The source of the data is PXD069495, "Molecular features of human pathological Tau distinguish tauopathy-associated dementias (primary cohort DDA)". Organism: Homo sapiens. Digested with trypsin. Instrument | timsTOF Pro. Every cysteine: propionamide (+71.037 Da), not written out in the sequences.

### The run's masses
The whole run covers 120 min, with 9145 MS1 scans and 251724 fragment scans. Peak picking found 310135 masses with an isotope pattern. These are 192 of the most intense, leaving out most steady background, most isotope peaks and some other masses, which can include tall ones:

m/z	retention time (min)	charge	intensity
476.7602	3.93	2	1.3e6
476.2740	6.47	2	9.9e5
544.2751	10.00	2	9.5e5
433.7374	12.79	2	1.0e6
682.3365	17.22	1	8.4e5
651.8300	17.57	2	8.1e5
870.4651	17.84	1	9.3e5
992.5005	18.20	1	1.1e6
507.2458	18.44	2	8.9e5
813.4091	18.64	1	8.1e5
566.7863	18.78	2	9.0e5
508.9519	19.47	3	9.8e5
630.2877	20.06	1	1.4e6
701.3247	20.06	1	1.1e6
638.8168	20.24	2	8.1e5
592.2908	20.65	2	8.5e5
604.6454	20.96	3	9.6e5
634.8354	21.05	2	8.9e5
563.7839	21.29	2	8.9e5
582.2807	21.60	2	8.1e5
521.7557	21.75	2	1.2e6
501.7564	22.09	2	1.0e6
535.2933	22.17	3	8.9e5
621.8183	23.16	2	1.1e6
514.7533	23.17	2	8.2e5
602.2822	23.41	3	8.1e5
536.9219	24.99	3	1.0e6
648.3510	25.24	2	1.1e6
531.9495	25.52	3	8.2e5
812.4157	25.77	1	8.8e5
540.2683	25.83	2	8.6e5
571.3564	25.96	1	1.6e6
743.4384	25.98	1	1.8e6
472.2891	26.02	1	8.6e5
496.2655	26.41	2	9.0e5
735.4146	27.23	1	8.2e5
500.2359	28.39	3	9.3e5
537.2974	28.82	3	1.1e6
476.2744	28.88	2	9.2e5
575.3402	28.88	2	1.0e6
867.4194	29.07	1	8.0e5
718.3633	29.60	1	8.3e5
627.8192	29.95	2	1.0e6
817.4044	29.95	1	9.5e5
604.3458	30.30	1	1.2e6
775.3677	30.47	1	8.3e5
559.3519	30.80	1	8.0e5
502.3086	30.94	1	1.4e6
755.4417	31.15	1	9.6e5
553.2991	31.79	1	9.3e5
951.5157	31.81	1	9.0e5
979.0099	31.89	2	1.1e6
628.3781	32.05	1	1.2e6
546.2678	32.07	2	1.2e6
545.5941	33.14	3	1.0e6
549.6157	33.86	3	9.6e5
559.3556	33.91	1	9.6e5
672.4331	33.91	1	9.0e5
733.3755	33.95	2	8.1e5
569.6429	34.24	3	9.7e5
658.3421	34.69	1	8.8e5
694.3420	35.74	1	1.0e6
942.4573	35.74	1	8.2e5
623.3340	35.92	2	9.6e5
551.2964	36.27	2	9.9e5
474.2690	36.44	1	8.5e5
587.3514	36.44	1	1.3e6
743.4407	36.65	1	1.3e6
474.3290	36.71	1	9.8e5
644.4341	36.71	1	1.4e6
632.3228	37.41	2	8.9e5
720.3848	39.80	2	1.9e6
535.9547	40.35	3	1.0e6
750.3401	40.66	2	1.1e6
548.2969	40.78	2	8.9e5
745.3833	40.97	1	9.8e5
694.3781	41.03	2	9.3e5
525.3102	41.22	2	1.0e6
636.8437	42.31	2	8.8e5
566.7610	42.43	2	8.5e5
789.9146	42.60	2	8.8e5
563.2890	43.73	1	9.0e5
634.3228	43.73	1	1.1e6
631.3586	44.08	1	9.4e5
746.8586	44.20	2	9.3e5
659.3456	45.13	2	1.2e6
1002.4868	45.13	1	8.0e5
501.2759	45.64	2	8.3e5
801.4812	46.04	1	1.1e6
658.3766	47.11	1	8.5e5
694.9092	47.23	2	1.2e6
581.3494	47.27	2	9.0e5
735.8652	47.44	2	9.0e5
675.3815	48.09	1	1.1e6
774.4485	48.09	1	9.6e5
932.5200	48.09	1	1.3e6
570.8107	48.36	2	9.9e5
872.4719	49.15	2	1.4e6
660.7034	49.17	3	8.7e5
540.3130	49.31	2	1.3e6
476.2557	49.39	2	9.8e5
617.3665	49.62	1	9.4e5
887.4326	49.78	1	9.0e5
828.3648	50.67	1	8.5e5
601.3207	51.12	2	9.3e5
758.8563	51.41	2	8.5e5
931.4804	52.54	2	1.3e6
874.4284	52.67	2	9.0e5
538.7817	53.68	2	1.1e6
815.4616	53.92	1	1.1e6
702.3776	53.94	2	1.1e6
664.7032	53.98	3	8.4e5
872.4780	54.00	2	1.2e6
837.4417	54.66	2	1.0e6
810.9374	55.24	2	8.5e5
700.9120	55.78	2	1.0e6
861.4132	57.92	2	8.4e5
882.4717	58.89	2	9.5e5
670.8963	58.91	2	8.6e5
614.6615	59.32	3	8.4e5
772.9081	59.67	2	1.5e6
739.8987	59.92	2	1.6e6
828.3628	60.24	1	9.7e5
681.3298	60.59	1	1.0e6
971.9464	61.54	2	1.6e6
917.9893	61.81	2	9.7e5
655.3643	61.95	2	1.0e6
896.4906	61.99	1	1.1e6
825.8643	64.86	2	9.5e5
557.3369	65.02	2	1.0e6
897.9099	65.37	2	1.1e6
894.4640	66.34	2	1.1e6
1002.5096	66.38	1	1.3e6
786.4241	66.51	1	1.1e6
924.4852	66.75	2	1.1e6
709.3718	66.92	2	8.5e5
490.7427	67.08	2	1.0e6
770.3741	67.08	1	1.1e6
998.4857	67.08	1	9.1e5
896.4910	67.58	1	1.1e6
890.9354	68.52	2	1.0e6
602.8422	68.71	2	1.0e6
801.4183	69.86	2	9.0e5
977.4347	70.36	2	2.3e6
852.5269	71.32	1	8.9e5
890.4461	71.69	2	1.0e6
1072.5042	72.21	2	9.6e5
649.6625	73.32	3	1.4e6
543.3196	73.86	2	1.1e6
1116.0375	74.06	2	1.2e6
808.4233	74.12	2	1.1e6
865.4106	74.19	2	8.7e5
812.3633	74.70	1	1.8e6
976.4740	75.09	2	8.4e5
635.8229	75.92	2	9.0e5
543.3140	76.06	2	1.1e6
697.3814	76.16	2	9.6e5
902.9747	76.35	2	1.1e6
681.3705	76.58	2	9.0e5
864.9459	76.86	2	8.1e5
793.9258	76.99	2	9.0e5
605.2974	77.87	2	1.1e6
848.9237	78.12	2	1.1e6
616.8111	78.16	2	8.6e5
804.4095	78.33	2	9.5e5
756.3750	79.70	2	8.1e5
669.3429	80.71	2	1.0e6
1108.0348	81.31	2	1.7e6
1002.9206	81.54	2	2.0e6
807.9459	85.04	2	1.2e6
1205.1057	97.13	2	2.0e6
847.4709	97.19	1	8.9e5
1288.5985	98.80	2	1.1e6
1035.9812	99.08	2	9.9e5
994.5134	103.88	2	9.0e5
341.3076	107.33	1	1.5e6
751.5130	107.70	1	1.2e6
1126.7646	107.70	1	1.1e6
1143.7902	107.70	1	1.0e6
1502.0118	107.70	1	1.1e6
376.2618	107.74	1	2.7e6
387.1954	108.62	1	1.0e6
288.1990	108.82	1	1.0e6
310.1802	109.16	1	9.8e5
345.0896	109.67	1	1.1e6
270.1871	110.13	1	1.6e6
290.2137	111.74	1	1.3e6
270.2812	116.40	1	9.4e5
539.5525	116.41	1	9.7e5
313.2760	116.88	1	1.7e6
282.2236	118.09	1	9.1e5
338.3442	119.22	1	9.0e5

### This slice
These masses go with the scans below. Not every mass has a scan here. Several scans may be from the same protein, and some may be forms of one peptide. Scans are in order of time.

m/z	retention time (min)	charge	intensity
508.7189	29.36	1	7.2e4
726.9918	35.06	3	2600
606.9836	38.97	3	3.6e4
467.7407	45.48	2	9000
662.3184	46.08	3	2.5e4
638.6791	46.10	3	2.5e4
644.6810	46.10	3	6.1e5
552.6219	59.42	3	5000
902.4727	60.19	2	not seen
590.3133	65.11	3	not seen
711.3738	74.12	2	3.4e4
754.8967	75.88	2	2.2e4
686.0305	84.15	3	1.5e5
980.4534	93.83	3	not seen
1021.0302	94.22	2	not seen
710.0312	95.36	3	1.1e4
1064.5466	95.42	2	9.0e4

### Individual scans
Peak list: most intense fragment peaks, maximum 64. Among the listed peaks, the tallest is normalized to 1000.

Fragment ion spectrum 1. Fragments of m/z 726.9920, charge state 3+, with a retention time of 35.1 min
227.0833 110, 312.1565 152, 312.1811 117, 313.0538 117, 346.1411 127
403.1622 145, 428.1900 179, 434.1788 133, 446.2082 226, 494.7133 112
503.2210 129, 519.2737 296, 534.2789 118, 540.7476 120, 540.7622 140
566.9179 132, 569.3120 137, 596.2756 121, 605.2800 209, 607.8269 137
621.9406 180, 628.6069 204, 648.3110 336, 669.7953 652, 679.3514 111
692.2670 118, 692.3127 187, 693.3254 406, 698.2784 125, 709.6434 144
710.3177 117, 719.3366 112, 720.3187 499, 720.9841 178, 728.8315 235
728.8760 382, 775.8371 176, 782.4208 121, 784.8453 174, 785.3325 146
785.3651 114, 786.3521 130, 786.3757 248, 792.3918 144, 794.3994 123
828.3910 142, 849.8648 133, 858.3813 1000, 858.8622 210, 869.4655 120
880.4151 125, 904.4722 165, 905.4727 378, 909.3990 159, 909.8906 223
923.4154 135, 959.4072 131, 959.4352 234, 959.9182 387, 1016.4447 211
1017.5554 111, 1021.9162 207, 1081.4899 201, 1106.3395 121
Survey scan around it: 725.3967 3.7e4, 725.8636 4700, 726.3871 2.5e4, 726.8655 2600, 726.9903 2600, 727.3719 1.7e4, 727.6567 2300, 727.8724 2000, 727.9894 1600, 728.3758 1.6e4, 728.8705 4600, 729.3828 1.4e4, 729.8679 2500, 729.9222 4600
Peak labels:
519.27 y4
648.31 y5
785.37 y6
540.75 y9++
605.28 y10++
669.80 y11++
720.32 y12++
784.85 y13++
858.38 y14++
959.44 y16++
1016.44 y17++
596.28 y10-H2O++
775.84 y13-H2O++
849.86 y14-NH3++
346.14 b3-NH3
446.21 b4-H2O
720.98 parent-H2O+++
Possible sequences:
1) FNTTFETEEASHHEACVR (confidence 0.99)
Protein: Septin-8 (SEPTIN8, Q92599)

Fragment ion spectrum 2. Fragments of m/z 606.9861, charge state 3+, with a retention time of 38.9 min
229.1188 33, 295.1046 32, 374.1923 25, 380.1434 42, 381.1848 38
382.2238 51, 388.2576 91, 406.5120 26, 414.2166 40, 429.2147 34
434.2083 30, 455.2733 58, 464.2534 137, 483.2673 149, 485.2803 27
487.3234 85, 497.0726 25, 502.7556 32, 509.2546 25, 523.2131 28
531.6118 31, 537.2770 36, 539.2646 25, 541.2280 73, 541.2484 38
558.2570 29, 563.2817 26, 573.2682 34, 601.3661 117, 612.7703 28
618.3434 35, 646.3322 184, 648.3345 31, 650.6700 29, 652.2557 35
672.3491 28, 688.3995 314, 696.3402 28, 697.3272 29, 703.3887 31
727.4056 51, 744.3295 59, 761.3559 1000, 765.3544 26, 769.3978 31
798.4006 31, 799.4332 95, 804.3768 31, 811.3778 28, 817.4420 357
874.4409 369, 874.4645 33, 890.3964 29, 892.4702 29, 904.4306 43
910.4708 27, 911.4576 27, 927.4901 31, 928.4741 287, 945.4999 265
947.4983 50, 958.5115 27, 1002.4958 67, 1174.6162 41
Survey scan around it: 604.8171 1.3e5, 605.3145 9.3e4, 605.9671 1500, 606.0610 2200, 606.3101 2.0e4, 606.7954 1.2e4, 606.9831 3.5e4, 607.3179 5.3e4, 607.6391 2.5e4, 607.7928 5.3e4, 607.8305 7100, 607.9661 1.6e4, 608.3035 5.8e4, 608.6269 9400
Peak labels:
388.26 y3
487.32 y4
601.37 y5
688.40 y6
817.44 y7
945.50 y8
382.22 b3
483.27 b4
646.33 b5
761.36 b6
381.18 b6++
874.44 b7
1002.50 b8
799.43 y7-H2O
927.49 y8-H2O
928.47 y8-NH3
464.25 y8-H2O++
744.33 b6-NH3
429.21 b7-NH3++
455.27 a4
229.12 internal DL
380.14 internal TYD
Possible sequences:
1) RPQTYDLQESNVQLK (confidence 0.99)
Protein: Septin-8 (SEPTIN8, Q92599)

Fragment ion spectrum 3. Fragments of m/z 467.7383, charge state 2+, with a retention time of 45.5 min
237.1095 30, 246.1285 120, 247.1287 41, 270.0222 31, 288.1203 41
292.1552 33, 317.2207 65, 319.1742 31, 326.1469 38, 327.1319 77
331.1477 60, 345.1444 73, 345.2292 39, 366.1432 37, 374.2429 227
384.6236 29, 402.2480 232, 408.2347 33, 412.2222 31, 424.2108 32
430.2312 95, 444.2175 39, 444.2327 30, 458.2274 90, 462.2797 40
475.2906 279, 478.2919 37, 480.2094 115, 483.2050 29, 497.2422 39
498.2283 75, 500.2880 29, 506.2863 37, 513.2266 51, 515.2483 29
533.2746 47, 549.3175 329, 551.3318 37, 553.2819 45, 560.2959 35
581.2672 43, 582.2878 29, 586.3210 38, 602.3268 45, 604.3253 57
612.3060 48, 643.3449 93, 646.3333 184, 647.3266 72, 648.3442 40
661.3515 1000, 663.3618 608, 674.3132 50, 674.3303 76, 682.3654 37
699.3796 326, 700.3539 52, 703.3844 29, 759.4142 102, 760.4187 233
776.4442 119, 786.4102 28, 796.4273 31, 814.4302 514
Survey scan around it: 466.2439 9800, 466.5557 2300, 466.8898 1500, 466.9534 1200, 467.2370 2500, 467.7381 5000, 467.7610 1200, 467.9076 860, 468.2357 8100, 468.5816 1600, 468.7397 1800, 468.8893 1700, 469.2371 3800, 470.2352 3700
Peak labels:
317.22 y3
374.24 y4
475.29 y5
604.33 y6
661.35 y7
760.42 y8
331.15 b3
586.32 y6-H2O
643.34 y7-H2O
246.13 a2
288.12 internal GET
345.14 internal GETG
Possible sequences:
1) CVGETGIGK (confidence 0.50)
2) CVGETGLGK (confidence 0.50)
The I/L forms fit the peaks equally well.
Protein: Septin-8 (SEPTIN8, Q92599) (or a close relative)

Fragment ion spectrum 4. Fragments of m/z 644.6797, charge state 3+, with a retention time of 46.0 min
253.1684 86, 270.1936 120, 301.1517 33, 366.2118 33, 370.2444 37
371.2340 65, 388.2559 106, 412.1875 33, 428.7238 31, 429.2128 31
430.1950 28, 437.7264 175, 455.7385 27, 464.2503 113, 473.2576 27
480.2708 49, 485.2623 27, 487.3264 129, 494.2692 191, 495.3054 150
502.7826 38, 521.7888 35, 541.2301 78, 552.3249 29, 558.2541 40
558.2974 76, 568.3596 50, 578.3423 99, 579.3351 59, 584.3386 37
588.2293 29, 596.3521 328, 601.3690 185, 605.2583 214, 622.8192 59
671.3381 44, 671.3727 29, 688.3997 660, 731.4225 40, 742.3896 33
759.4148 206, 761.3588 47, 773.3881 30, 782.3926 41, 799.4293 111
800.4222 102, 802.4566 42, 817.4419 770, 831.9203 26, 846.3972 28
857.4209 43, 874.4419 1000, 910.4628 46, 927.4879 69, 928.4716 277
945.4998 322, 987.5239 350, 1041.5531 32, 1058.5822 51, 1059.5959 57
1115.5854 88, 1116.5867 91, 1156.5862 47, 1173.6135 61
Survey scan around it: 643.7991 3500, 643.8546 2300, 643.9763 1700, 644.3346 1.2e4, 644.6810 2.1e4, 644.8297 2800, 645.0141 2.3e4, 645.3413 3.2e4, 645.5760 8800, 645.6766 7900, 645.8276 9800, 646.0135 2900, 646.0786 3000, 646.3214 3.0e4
Relative to scan 2, the neutral mass is about 113.08 Da heavier. Shared peaks include scan 2's y3, y4, y5, y6, y7 and y8. Moved by the same mass, divided by the ion's charge: that scan's b3 to 495.31 (b4 here), b4 to 596.35 (b5 here), b5 to 759.41 (b6 here), b6 to 874.44 (b7 here), b6++ to 437.73 (b7++ here).
Peak labels:
388.26 y3
487.33 y4
601.37 y5
688.40 y6
817.44 y7
945.50 y8
473.26 y8++
1058.58 y9
1173.61 y10
831.92 y14++
270.19 b2
495.31 b4
596.35 b5
759.41 b6
874.44 b7
437.73 b7++
987.52 b8
494.27 b8++
1115.59 b9
558.30 b9++
622.82 b10++
370.24 y3-H2O
371.23 y3-NH3
584.34 y5-NH3
671.37 y6-NH3
799.43 y7-H2O
800.42 y7-NH3
927.49 y8-H2O
928.47 y8-NH3
464.25 y8-H2O++
1041.55 y9-NH3
1156.59 y10-NH3
253.17 b2-NH3
578.34 b5-H2O
742.39 b6-NH3
857.42 b7-NH3
428.72 b7-H2O++
429.21 b7-NH3++
485.26 b8-H2O++
568.36 a5
731.42 a6
301.15 internal SNV
430.20 internal ESNV
605.26 internal PQTYD
1116.59 b9 isotope
Possible sequences:
1) LRPQTYDLQESNVQLK (confidence 0.99)
Protein: Septin-8 (SEPTIN8, Q92599)

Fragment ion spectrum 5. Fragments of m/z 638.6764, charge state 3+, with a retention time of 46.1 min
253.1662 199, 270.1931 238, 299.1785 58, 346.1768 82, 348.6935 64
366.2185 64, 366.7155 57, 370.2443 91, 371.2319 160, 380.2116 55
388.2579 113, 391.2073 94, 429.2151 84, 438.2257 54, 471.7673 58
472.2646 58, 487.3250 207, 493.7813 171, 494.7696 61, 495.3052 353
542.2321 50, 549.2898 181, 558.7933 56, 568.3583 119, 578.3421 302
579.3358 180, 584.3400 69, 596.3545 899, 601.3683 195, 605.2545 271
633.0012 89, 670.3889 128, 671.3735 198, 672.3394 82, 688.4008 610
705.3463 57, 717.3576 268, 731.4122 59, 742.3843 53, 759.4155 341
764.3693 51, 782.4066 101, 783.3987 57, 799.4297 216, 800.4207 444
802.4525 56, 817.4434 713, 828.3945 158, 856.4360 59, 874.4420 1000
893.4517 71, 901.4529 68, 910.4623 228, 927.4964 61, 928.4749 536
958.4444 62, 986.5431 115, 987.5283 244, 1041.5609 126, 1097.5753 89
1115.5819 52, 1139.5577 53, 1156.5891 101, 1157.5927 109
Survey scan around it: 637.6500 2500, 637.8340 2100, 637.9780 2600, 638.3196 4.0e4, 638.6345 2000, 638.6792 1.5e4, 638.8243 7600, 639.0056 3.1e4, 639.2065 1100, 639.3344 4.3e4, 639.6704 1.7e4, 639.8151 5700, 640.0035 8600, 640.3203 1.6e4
Peak labels: none
Possible sequences: none found

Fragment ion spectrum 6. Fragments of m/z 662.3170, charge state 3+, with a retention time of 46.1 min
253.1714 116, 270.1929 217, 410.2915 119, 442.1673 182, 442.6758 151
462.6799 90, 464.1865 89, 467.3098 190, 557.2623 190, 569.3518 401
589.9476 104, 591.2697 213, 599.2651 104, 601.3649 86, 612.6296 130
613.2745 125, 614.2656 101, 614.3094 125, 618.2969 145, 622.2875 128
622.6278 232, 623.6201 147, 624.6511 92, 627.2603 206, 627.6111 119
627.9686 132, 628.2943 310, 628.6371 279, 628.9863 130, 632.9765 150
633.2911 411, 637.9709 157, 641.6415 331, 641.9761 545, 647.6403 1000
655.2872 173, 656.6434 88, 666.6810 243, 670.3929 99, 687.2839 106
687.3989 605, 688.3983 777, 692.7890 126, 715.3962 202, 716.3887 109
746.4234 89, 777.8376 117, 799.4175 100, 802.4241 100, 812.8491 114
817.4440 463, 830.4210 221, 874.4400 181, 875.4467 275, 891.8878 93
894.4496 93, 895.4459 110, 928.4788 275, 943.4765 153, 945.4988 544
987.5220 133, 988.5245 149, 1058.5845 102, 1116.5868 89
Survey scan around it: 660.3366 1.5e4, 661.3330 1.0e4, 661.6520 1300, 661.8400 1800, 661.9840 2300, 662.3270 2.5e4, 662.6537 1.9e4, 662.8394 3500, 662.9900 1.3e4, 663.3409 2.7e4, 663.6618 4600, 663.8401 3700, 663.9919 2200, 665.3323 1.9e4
Peak labels:
601.36 y5
688.40 y6
817.44 y7
945.50 y8
1058.58 y9
270.19 b2
692.79 b11++
670.39 y6-H2O
928.48 y8-NH3
656.64 parent-NH3+++
Possible sequences:
1) LRPQTYDLQESNVQLK, carrying an iron(III) ion in place of three protons (+52.911 Da) at an undetermined site (confidence 0.40)
2) anything else (confidence 0.60)
Protein: Septin-8 (SEPTIN8, Q92599), if the peptide is right

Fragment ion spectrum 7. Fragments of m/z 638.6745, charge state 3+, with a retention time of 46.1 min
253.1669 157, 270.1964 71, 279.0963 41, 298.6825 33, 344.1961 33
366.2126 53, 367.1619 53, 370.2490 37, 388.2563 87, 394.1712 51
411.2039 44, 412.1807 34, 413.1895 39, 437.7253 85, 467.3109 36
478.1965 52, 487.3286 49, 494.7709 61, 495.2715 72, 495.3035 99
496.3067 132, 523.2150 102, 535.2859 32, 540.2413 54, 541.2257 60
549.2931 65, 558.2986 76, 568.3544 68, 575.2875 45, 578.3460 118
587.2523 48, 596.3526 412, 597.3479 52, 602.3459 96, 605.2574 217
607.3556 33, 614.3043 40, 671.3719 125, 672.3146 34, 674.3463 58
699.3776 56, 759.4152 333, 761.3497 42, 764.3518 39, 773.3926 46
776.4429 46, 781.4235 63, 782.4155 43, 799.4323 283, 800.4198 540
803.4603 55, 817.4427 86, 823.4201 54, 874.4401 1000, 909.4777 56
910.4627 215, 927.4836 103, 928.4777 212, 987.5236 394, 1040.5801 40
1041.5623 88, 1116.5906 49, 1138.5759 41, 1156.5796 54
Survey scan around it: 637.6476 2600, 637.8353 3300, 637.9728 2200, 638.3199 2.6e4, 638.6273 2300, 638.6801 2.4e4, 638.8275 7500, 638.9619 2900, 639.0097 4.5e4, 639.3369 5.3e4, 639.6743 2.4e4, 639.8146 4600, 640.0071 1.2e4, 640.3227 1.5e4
Compared with scan 4, the neutral mass is about 18.02 Da lighter. Shared peaks include scan 4's b5, b6, b7, b7++, b8, b9++, y3 and y4. Shifted by that mass: that scan's y7 to 799.43, y8 to 927.48, y9 to 1040.58.
Peak labels:
388.26 y3
487.33 y4
799.43 y7
927.48 y8
1040.58 y9
270.20 b2
495.30 b4
596.35 b5
298.68 b5++
759.42 b6
874.44 b7
437.73 b7++
987.52 b8
558.30 b9++
671.37 y6-NH3
781.42 y7-H2O
782.42 y7-NH3
909.48 y8-H2O
910.46 y8-NH3
1138.58 y10-NH3
253.17 b2-NH3
578.35 b5-H2O
549.29 b9-H2O++
467.31 a4
568.35 a5
279.10 internal YD
412.18 internal E[Dehydrated]SNV
605.26 internal PQTYD
Possible sequences:
1) LRPQTYDLQE[Dehydrated]SNVQLK (confidence 0.70)
2) LRPQTYDLQES[Dehydrated]NVQLK (confidence 0.15)
Same sequence; the site is what is uncertain.
Protein: Septin-8 (SEPTIN8, Q92599)

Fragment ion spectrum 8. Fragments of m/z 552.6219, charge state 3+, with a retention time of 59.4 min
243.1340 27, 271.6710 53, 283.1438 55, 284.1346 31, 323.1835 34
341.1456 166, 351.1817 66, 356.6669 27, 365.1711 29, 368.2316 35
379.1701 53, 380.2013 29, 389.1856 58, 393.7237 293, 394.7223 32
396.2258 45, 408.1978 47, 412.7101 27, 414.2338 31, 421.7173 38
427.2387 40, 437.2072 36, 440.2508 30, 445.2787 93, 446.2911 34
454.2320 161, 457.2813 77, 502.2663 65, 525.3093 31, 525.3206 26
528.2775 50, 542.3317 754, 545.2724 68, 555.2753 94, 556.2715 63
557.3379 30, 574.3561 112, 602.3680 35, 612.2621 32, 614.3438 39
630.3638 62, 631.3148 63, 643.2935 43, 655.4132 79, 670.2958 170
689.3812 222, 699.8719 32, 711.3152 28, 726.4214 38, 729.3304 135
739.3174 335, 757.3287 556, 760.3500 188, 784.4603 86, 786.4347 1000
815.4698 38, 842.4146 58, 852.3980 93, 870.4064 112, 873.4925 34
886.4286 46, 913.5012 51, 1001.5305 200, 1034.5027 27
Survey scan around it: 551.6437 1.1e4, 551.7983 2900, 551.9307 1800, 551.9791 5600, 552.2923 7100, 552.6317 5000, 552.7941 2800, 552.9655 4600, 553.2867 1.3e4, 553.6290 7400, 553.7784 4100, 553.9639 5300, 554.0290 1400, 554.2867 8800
Peak labels:
446.29 y4
574.36 y5
689.38 y6
786.43 y7
393.72 y7++
351.18 b4
408.20 b5
555.28 b6
670.30 b7
757.33 b8
379.17 b8++
870.41 b9
557.34 y5-NH3
739.32 b8-H2O
852.40 b9-H2O
323.18 a4
729.33 a8
842.41 a9
341.15 internal PDQ
454.23 internal LPDQ
Possible sequences:
1) GGHVGFDSLPDQLVSK (confidence 0.99)
Protein: Septin-8 (SEPTIN8, Q92599)

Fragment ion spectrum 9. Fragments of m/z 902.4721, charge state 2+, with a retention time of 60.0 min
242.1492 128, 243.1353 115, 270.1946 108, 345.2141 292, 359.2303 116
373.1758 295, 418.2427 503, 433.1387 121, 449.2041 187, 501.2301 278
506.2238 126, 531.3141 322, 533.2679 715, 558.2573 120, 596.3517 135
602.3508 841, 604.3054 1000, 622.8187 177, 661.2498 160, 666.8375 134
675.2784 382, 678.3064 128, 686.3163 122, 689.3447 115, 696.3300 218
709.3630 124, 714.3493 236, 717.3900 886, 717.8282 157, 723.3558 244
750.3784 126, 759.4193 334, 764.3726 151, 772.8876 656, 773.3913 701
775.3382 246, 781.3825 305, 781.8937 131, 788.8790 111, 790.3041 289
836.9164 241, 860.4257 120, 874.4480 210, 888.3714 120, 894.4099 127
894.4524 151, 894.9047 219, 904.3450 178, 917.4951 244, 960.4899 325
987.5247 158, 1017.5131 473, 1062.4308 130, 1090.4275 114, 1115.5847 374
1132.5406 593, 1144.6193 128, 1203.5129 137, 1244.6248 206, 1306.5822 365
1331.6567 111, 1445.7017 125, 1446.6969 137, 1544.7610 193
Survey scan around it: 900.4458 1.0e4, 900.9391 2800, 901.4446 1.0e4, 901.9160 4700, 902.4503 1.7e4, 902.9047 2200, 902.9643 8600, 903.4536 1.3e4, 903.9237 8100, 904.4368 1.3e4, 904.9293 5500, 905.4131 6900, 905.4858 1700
Relative to scan 4, this peptide measures about 128.09 Da lighter. Shared peaks include that scan's b2, b5, b6, b7, b8, b9 and b10++. Shifted by that mass: scan 4's y4 to 359.23 (y3 here), y7 to 689.34 (y6 here).
Peak labels:
359.23 y3
689.34 y6
270.19 b2
596.35 b5
759.42 b6
874.45 b7
987.52 b8
1115.58 b9
1244.62 b10
622.82 b10++
1331.66 b11
1445.70 b12
723.36 b12++
1544.76 b13
772.89 b13++
836.92 b14++
242.15 y2-H2O
243.14 y2-NH3
714.35 b12-H2O++
764.37 b13-NH3++
773.39 b13++ isotope
1446.70 b12 isotope
Possible sequences:
1) LRPQTYDLQESNVQL (confidence 0.99)
Protein: Septin-8 (SEPTIN8, Q92599)

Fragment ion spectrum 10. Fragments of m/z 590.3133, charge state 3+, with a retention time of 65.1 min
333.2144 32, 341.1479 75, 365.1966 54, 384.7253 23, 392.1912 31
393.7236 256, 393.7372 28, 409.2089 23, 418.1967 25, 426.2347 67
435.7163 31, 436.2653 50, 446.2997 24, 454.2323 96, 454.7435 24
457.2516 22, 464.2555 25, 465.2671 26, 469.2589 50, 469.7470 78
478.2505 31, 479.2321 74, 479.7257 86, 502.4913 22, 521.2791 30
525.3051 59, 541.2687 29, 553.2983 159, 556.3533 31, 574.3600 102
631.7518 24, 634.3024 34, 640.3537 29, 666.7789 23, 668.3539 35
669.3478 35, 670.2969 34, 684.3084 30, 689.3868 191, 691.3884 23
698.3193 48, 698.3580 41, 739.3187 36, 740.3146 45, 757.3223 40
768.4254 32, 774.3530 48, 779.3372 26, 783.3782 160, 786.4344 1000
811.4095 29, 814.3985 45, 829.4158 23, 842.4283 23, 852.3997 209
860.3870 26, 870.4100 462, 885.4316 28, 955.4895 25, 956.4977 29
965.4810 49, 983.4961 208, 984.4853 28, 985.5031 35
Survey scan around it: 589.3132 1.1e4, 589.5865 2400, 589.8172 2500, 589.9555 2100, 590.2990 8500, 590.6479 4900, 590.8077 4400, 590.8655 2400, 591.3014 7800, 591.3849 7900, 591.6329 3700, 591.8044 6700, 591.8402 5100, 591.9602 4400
Against scan 8, this peptide measures about 113.07 Da heavier. The peaks in common include scan 8's y4, y5, y6, y7 and y7++. Moved by the same mass: that scan's b4 to 464.26 (b5 here), b5 to 521.28 (b6 here), b6 to 668.35 (b7 here), b7 to 783.38 (b8 here), b8 to 870.41 (b9 here).
Peak labels:
333.21 y3
446.30 y4
574.36 y5
689.39 y6
786.43 y7
393.72 y7++
365.20 b4
464.26 b5
521.28 b6
668.35 b7
783.38 b8
392.19 b8++
870.41 b9
435.72 b9++
983.50 b10
556.35 y5-H2O
768.43 y7-H2O
852.40 b9-H2O
965.48 b10-H2O
436.27 a5
341.15 internal PDQ
454.23 internal LPDQ
553.30 internal PDQLV
Possible sequences:
1) LGGHVGFDSLPDQLVSK (confidence 0.99)
Protein: Septin-8 (SEPTIN8, Q92599)

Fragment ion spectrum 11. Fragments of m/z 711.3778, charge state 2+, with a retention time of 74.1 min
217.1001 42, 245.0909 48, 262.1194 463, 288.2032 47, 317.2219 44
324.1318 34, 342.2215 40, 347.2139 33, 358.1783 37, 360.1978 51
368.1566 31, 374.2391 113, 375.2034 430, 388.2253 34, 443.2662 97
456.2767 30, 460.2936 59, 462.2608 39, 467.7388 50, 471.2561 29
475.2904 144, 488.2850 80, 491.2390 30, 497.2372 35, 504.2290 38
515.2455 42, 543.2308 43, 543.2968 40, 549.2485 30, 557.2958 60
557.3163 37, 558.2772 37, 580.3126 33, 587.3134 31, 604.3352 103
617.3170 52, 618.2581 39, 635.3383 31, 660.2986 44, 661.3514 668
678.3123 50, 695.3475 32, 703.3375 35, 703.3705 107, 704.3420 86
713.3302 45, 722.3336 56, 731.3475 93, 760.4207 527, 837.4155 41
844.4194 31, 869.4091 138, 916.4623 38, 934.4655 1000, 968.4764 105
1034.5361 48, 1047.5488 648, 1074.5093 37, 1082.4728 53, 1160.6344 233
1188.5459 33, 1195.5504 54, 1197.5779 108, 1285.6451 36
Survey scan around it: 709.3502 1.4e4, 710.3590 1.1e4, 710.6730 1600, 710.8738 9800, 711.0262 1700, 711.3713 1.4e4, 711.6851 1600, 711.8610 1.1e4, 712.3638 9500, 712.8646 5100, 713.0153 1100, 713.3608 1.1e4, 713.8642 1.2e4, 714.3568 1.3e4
Peak labels:
317.22 y3
374.24 y4
475.29 y5
604.34 y6
661.35 y7
760.42 y8
934.47 y9
467.74 y9++
1047.55 y10
1160.63 y11
262.12 b2
375.20 b3
488.29 b4
587.31 y6-NH3
916.46 y9-H2O
245.09 b2-NH3
358.18 b3-NH3
471.26 b4-NH3
347.21 a3
460.29 a4
Possible sequences:
1) FNILCVGETGIGK (confidence 0.50)
2) FNILCVGETGLGK (confidence 0.50)
The I/L forms fit the peaks equally well.
Protein: Septin-8 (SEPTIN8, Q92599) (or a close relative)

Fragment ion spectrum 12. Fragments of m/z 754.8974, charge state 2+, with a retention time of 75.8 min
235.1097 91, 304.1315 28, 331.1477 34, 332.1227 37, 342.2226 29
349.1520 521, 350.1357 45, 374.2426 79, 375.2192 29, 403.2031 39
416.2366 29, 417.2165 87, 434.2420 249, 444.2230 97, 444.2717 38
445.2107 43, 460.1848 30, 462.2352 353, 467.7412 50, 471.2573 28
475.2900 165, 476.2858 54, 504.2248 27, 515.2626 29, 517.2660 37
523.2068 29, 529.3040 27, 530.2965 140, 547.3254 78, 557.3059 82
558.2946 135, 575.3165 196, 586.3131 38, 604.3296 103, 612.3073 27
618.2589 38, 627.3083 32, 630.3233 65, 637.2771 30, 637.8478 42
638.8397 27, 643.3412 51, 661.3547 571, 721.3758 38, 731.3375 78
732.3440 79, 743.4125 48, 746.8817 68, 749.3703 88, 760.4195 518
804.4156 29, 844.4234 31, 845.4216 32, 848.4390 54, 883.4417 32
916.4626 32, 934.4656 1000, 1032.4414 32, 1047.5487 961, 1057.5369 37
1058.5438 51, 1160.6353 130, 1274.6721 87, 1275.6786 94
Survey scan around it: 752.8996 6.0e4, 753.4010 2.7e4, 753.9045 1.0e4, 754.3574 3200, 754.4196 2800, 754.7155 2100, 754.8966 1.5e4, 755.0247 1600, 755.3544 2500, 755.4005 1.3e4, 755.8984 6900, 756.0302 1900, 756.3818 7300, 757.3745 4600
Peak labels:
374.24 y4
475.29 y5
604.33 y6
661.35 y7
760.42 y8
934.47 y9
467.74 y9++
1047.55 y10
1160.64 y11
1274.67 y12
637.85 y12++
235.11 b2
349.15 b3
462.24 b4
575.32 b5
749.37 b6
848.44 b7
586.31 y6-H2O
643.34 y7-H2O
916.46 y9-H2O
332.12 b3-NH3
444.22 b4-H2O
445.21 b4-NH3
557.31 b5-H2O
558.29 b5-NH3
732.34 b6-NH3
434.24 a4
547.33 a5
721.38 a6
331.15 internal CVG
460.18 internal CVGE
515.26 internal NILC
1275.68 y12 isotope
Possible sequences:
1) SFNILCVGETGIGK (confidence 0.99)
Protein: Septin-8 (SEPTIN8, Q92599)

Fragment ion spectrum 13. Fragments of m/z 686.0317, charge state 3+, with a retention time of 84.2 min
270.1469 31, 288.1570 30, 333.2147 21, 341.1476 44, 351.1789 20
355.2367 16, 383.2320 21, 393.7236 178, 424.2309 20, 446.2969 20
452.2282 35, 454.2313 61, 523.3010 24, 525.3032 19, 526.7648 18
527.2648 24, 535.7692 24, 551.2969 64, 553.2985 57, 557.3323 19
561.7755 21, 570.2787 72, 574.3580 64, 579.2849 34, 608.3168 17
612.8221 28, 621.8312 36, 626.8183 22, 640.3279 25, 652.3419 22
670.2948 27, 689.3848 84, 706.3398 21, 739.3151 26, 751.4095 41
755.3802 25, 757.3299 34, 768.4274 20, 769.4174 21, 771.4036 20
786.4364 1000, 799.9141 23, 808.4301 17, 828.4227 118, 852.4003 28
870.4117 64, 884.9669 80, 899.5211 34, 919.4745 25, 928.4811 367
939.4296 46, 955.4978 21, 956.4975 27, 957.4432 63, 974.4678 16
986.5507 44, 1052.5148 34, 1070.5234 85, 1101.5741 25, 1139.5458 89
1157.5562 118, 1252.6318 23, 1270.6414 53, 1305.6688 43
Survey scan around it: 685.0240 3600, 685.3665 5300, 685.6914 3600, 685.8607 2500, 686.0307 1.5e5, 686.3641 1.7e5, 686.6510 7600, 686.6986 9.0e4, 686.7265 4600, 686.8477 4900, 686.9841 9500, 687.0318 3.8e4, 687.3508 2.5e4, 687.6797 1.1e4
Against scan 10, this peptide measures about 287.16 Da heavier. Shared peaks include scan 10's y3, y4, y5, y6, y7 and y7++. Shifted by that mass: scan 10's b4 to 652.34 (b7 here), b5 to 751.41 (b8 here), b6 to 808.43 (b9 here), b7 to 955.50 (b10 here), b8 to 1070.52 (b11 here).
Peak labels:
333.21 y3
446.30 y4
574.36 y5
689.38 y6
786.44 y7
393.72 y7++
899.52 y8
986.55 y9
1101.57 y10
551.30 y10++
1305.67 y12
771.40 y14++
799.91 y15++
828.42 y16++
884.97 y17++
928.48 y18++
288.16 b3
652.34 b7
751.41 b8
808.43 b9
955.50 b10
1070.52 b11
535.77 b11++
1157.56 b12
579.28 b12++
1270.64 b13
557.33 y5-NH3
768.43 y7-H2O
769.42 y7-NH3
919.47 y18-H2O++
270.15 b3-H2O
383.23 b4-H2O
1052.51 b11-H2O
526.76 b11-H2O++
1139.55 b12-H2O
570.28 b12-H2O++
1252.63 b13-H2O
626.82 b13-H2O++
341.15 internal PDQ
351.18 internal GGHV
454.23 internal LPDQ
553.30 internal PDQLV
640.33 internal PDQLVS
Possible sequences:
1) SLSLGGHVGFDSLPDQLVSK (confidence 0.99)
Protein: Septin-8 (SEPTIN8, Q92599)

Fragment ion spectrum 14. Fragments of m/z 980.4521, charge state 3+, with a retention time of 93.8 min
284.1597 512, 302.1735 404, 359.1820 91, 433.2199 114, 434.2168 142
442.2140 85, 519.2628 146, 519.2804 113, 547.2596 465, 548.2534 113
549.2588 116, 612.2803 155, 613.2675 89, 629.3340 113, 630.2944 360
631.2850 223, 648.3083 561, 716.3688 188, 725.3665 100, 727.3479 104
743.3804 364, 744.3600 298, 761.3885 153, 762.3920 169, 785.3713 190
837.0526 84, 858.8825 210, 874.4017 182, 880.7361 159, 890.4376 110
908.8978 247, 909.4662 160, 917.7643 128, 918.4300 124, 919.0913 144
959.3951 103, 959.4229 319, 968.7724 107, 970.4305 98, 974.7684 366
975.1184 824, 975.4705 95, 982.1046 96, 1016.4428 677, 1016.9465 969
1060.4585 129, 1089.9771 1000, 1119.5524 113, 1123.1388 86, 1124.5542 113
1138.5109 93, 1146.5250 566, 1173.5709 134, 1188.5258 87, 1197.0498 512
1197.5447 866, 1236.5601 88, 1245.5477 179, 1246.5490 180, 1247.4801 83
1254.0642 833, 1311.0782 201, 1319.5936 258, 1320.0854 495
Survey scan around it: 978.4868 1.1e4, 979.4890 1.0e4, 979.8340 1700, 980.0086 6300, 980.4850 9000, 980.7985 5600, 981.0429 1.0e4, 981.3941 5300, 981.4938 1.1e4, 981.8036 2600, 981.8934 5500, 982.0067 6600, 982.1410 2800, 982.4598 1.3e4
Compared with scan 1, this peptide measures about 760.38 Da heavier. The peaks in common include that scan's y4, y6, y16++ and y17++.
Peak labels:
519.26 y4
785.37 y6
908.90 y15++
959.42 y16++
1016.44 y17++
1089.98 y18++
1197.05 y20++
1254.06 y21++
1319.59 y22++
302.17 b3
433.22 b4
547.26 b5
648.31 b6
761.39 b7
1146.53 b20++
1246.55 b22++
1188.53 y20-NH3++
1245.55 y21-NH3++
1311.08 y22-NH3++
284.16 b3-H2O
630.29 b6-H2O
631.29 b6-NH3
743.38 b7-H2O
744.36 b7-NH3
890.44 b8-H2O
974.77 parent-NH3+++
1016.95 y17++ isotope
1197.54 y20++ isotope
1320.09 y22++ isotope
Possible sequences:
1) STLMNTLFNTTFETEEASHHEACVR (confidence 0.99)
Protein: Septin-8 (SEPTIN8, Q92599)

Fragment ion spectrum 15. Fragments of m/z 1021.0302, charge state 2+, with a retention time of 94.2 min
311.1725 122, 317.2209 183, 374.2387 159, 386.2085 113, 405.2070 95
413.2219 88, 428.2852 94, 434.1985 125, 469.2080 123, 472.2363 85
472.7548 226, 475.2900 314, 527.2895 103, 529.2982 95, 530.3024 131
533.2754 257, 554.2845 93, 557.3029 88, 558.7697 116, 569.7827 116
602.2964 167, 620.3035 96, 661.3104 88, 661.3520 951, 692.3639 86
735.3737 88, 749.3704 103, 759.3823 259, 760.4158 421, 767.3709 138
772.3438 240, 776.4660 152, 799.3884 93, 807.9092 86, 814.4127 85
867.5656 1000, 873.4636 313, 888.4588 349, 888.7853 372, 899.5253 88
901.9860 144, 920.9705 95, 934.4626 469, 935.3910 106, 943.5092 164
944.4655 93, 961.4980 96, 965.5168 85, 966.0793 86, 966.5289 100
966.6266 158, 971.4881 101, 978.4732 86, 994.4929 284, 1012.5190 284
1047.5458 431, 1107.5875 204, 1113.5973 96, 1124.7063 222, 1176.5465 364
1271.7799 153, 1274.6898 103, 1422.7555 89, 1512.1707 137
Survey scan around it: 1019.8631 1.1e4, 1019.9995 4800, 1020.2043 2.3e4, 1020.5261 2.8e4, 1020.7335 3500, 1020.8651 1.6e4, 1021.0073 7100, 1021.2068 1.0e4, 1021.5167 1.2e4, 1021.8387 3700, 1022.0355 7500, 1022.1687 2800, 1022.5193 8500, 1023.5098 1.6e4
Relative to scan 12, this peptide measures about 532.27 Da heavier. The peaks in common include that scan's y4, y5, y7, y8, y9, y10 and y12. Moved by the same mass: scan 12's b2 to 767.37 (b7 here), b4 to 994.49 (b9 here), b5 to 1107.59 (b10 here).
Peak labels:
317.22 y3
374.24 y4
475.29 y5
661.35 y7
760.42 y8
934.46 y9
1047.55 y10
1274.69 y12
920.97 y17++
971.49 y18++
386.21 b4
533.28 b5
620.30 b6
767.37 b7
994.49 b9
1107.59 b10
311.17 b3-H2O
602.30 b6-H2O
749.37 b7-H2O
1012.52 parent-NH3++
Possible sequences:
1) VTQGFSFNILCVGETGIGK (confidence 0.99)
Protein: Septin-8 (SEPTIN8, Q92599)

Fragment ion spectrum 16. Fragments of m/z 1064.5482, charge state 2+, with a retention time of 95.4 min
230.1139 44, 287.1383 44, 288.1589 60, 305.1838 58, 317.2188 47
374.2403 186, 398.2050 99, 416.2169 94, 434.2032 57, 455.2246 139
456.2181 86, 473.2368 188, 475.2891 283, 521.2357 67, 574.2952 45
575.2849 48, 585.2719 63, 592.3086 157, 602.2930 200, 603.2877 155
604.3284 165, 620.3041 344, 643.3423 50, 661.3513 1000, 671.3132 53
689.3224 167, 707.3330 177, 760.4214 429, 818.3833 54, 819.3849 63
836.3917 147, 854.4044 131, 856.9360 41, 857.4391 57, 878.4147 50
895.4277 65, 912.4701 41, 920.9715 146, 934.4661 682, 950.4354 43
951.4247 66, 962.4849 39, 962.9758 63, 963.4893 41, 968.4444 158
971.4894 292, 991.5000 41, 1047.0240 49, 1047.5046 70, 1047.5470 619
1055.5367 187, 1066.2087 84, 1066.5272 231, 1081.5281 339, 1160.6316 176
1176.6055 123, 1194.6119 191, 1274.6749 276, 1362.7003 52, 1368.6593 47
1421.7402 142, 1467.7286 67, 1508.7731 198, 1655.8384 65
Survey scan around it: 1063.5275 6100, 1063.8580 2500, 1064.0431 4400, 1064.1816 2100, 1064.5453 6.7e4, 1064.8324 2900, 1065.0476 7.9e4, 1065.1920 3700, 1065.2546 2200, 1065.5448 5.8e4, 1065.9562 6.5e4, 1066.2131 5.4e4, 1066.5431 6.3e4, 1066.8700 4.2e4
Relative to scan 15, this peptide measures about 87.04 Da heavier. Shared peaks include scan 15's y5, y7, y8, y9, y10, y12, y17++ and y18++. Shifted by that mass: that scan's b4 to 473.24 (b5 here), b5 to 620.30 (b6 here), b6 to 707.33 (b7 here), b7 to 854.40 (b8 here), b9 to 1081.53 (b10 here).
Peak labels:
317.22 y3
374.24 y4
475.29 y5
604.33 y6
661.35 y7
760.42 y8
934.47 y9
1047.55 y10
1160.63 y11
1274.67 y12
1421.74 y13
1508.77 y14
1655.84 y15
856.94 y16++
920.97 y17++
971.49 y18++
288.16 b3
416.22 b4
473.24 b5
620.30 b6
707.33 b7
854.40 b8
968.44 b9
1081.53 b10
1194.61 b11
1368.66 b12
1467.73 b13
643.34 y7-H2O
962.48 y18-H2O++
962.98 y18-NH3++
398.21 b4-H2O
455.22 b5-H2O
602.29 b6-H2O
689.32 b7-H2O
836.39 b8-H2O
950.44 b9-H2O
951.42 b9-NH3
1176.61 b11-H2O
592.31 a6
1055.54 parent-H2O++
230.11 internal TQ
434.20 internal TQGF
857.44 y16++ isotope
Possible sequences:
1) SVTQGFSFNILCVGETGIGK (confidence 0.99)
Protein: Septin-8 (SEPTIN8, Q92599)

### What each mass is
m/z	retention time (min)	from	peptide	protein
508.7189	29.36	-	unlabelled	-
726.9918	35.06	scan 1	FNTTFETEEASHHEACVR	SEPTIN8
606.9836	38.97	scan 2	RPQTYDLQESNVQLK	SEPTIN8
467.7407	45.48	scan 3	CVGETGIGK (I or L uncertain)	SEPTIN8 (or a close relative)
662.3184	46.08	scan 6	LRPQTYDLQESNVQLK, carrying an iron(III) ion in place of three protons (+52.911 Da) at an undetermined site (only a guess)	SEPTIN8, if the peptide is right
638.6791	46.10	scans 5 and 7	LRPQTYDLQE[Dehydrated]SNVQLK (site uncertain)	SEPTIN8
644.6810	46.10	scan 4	LRPQTYDLQESNVQLK	SEPTIN8
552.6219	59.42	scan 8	GGHVGFDSLPDQLVSK	SEPTIN8
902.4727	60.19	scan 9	LRPQTYDLQESNVQL	SEPTIN8
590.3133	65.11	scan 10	LGGHVGFDSLPDQLVSK	SEPTIN8
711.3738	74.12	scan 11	FNILCVGETGIGK (I or L uncertain)	SEPTIN8 (or a close relative)
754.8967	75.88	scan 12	SFNILCVGETGIGK	SEPTIN8
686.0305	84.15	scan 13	SLSLGGHVGFDSLPDQLVSK	SEPTIN8
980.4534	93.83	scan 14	STLMNTLFNTTFETEEASHHEACVR	SEPTIN8
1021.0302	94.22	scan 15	VTQGFSFNILCVGETGIGK	SEPTIN8
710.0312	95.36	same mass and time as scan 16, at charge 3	SVTQGFSFNILCVGETGIGK	SEPTIN8
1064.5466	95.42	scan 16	SVTQGFSFNILCVGETGIGK	SEPTIN8

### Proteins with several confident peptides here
- Scans 1, 2, 3, 4, 7, 8, 9, 10, 11, 12, 13, 14, 15 and 16: 13 peptides of Septin-8 (SEPTIN8, Q92599). These scans cover residues 18-98 of its 483 residues. 2 of the peptides could also come from a close relative. Scan 6 may belong here too.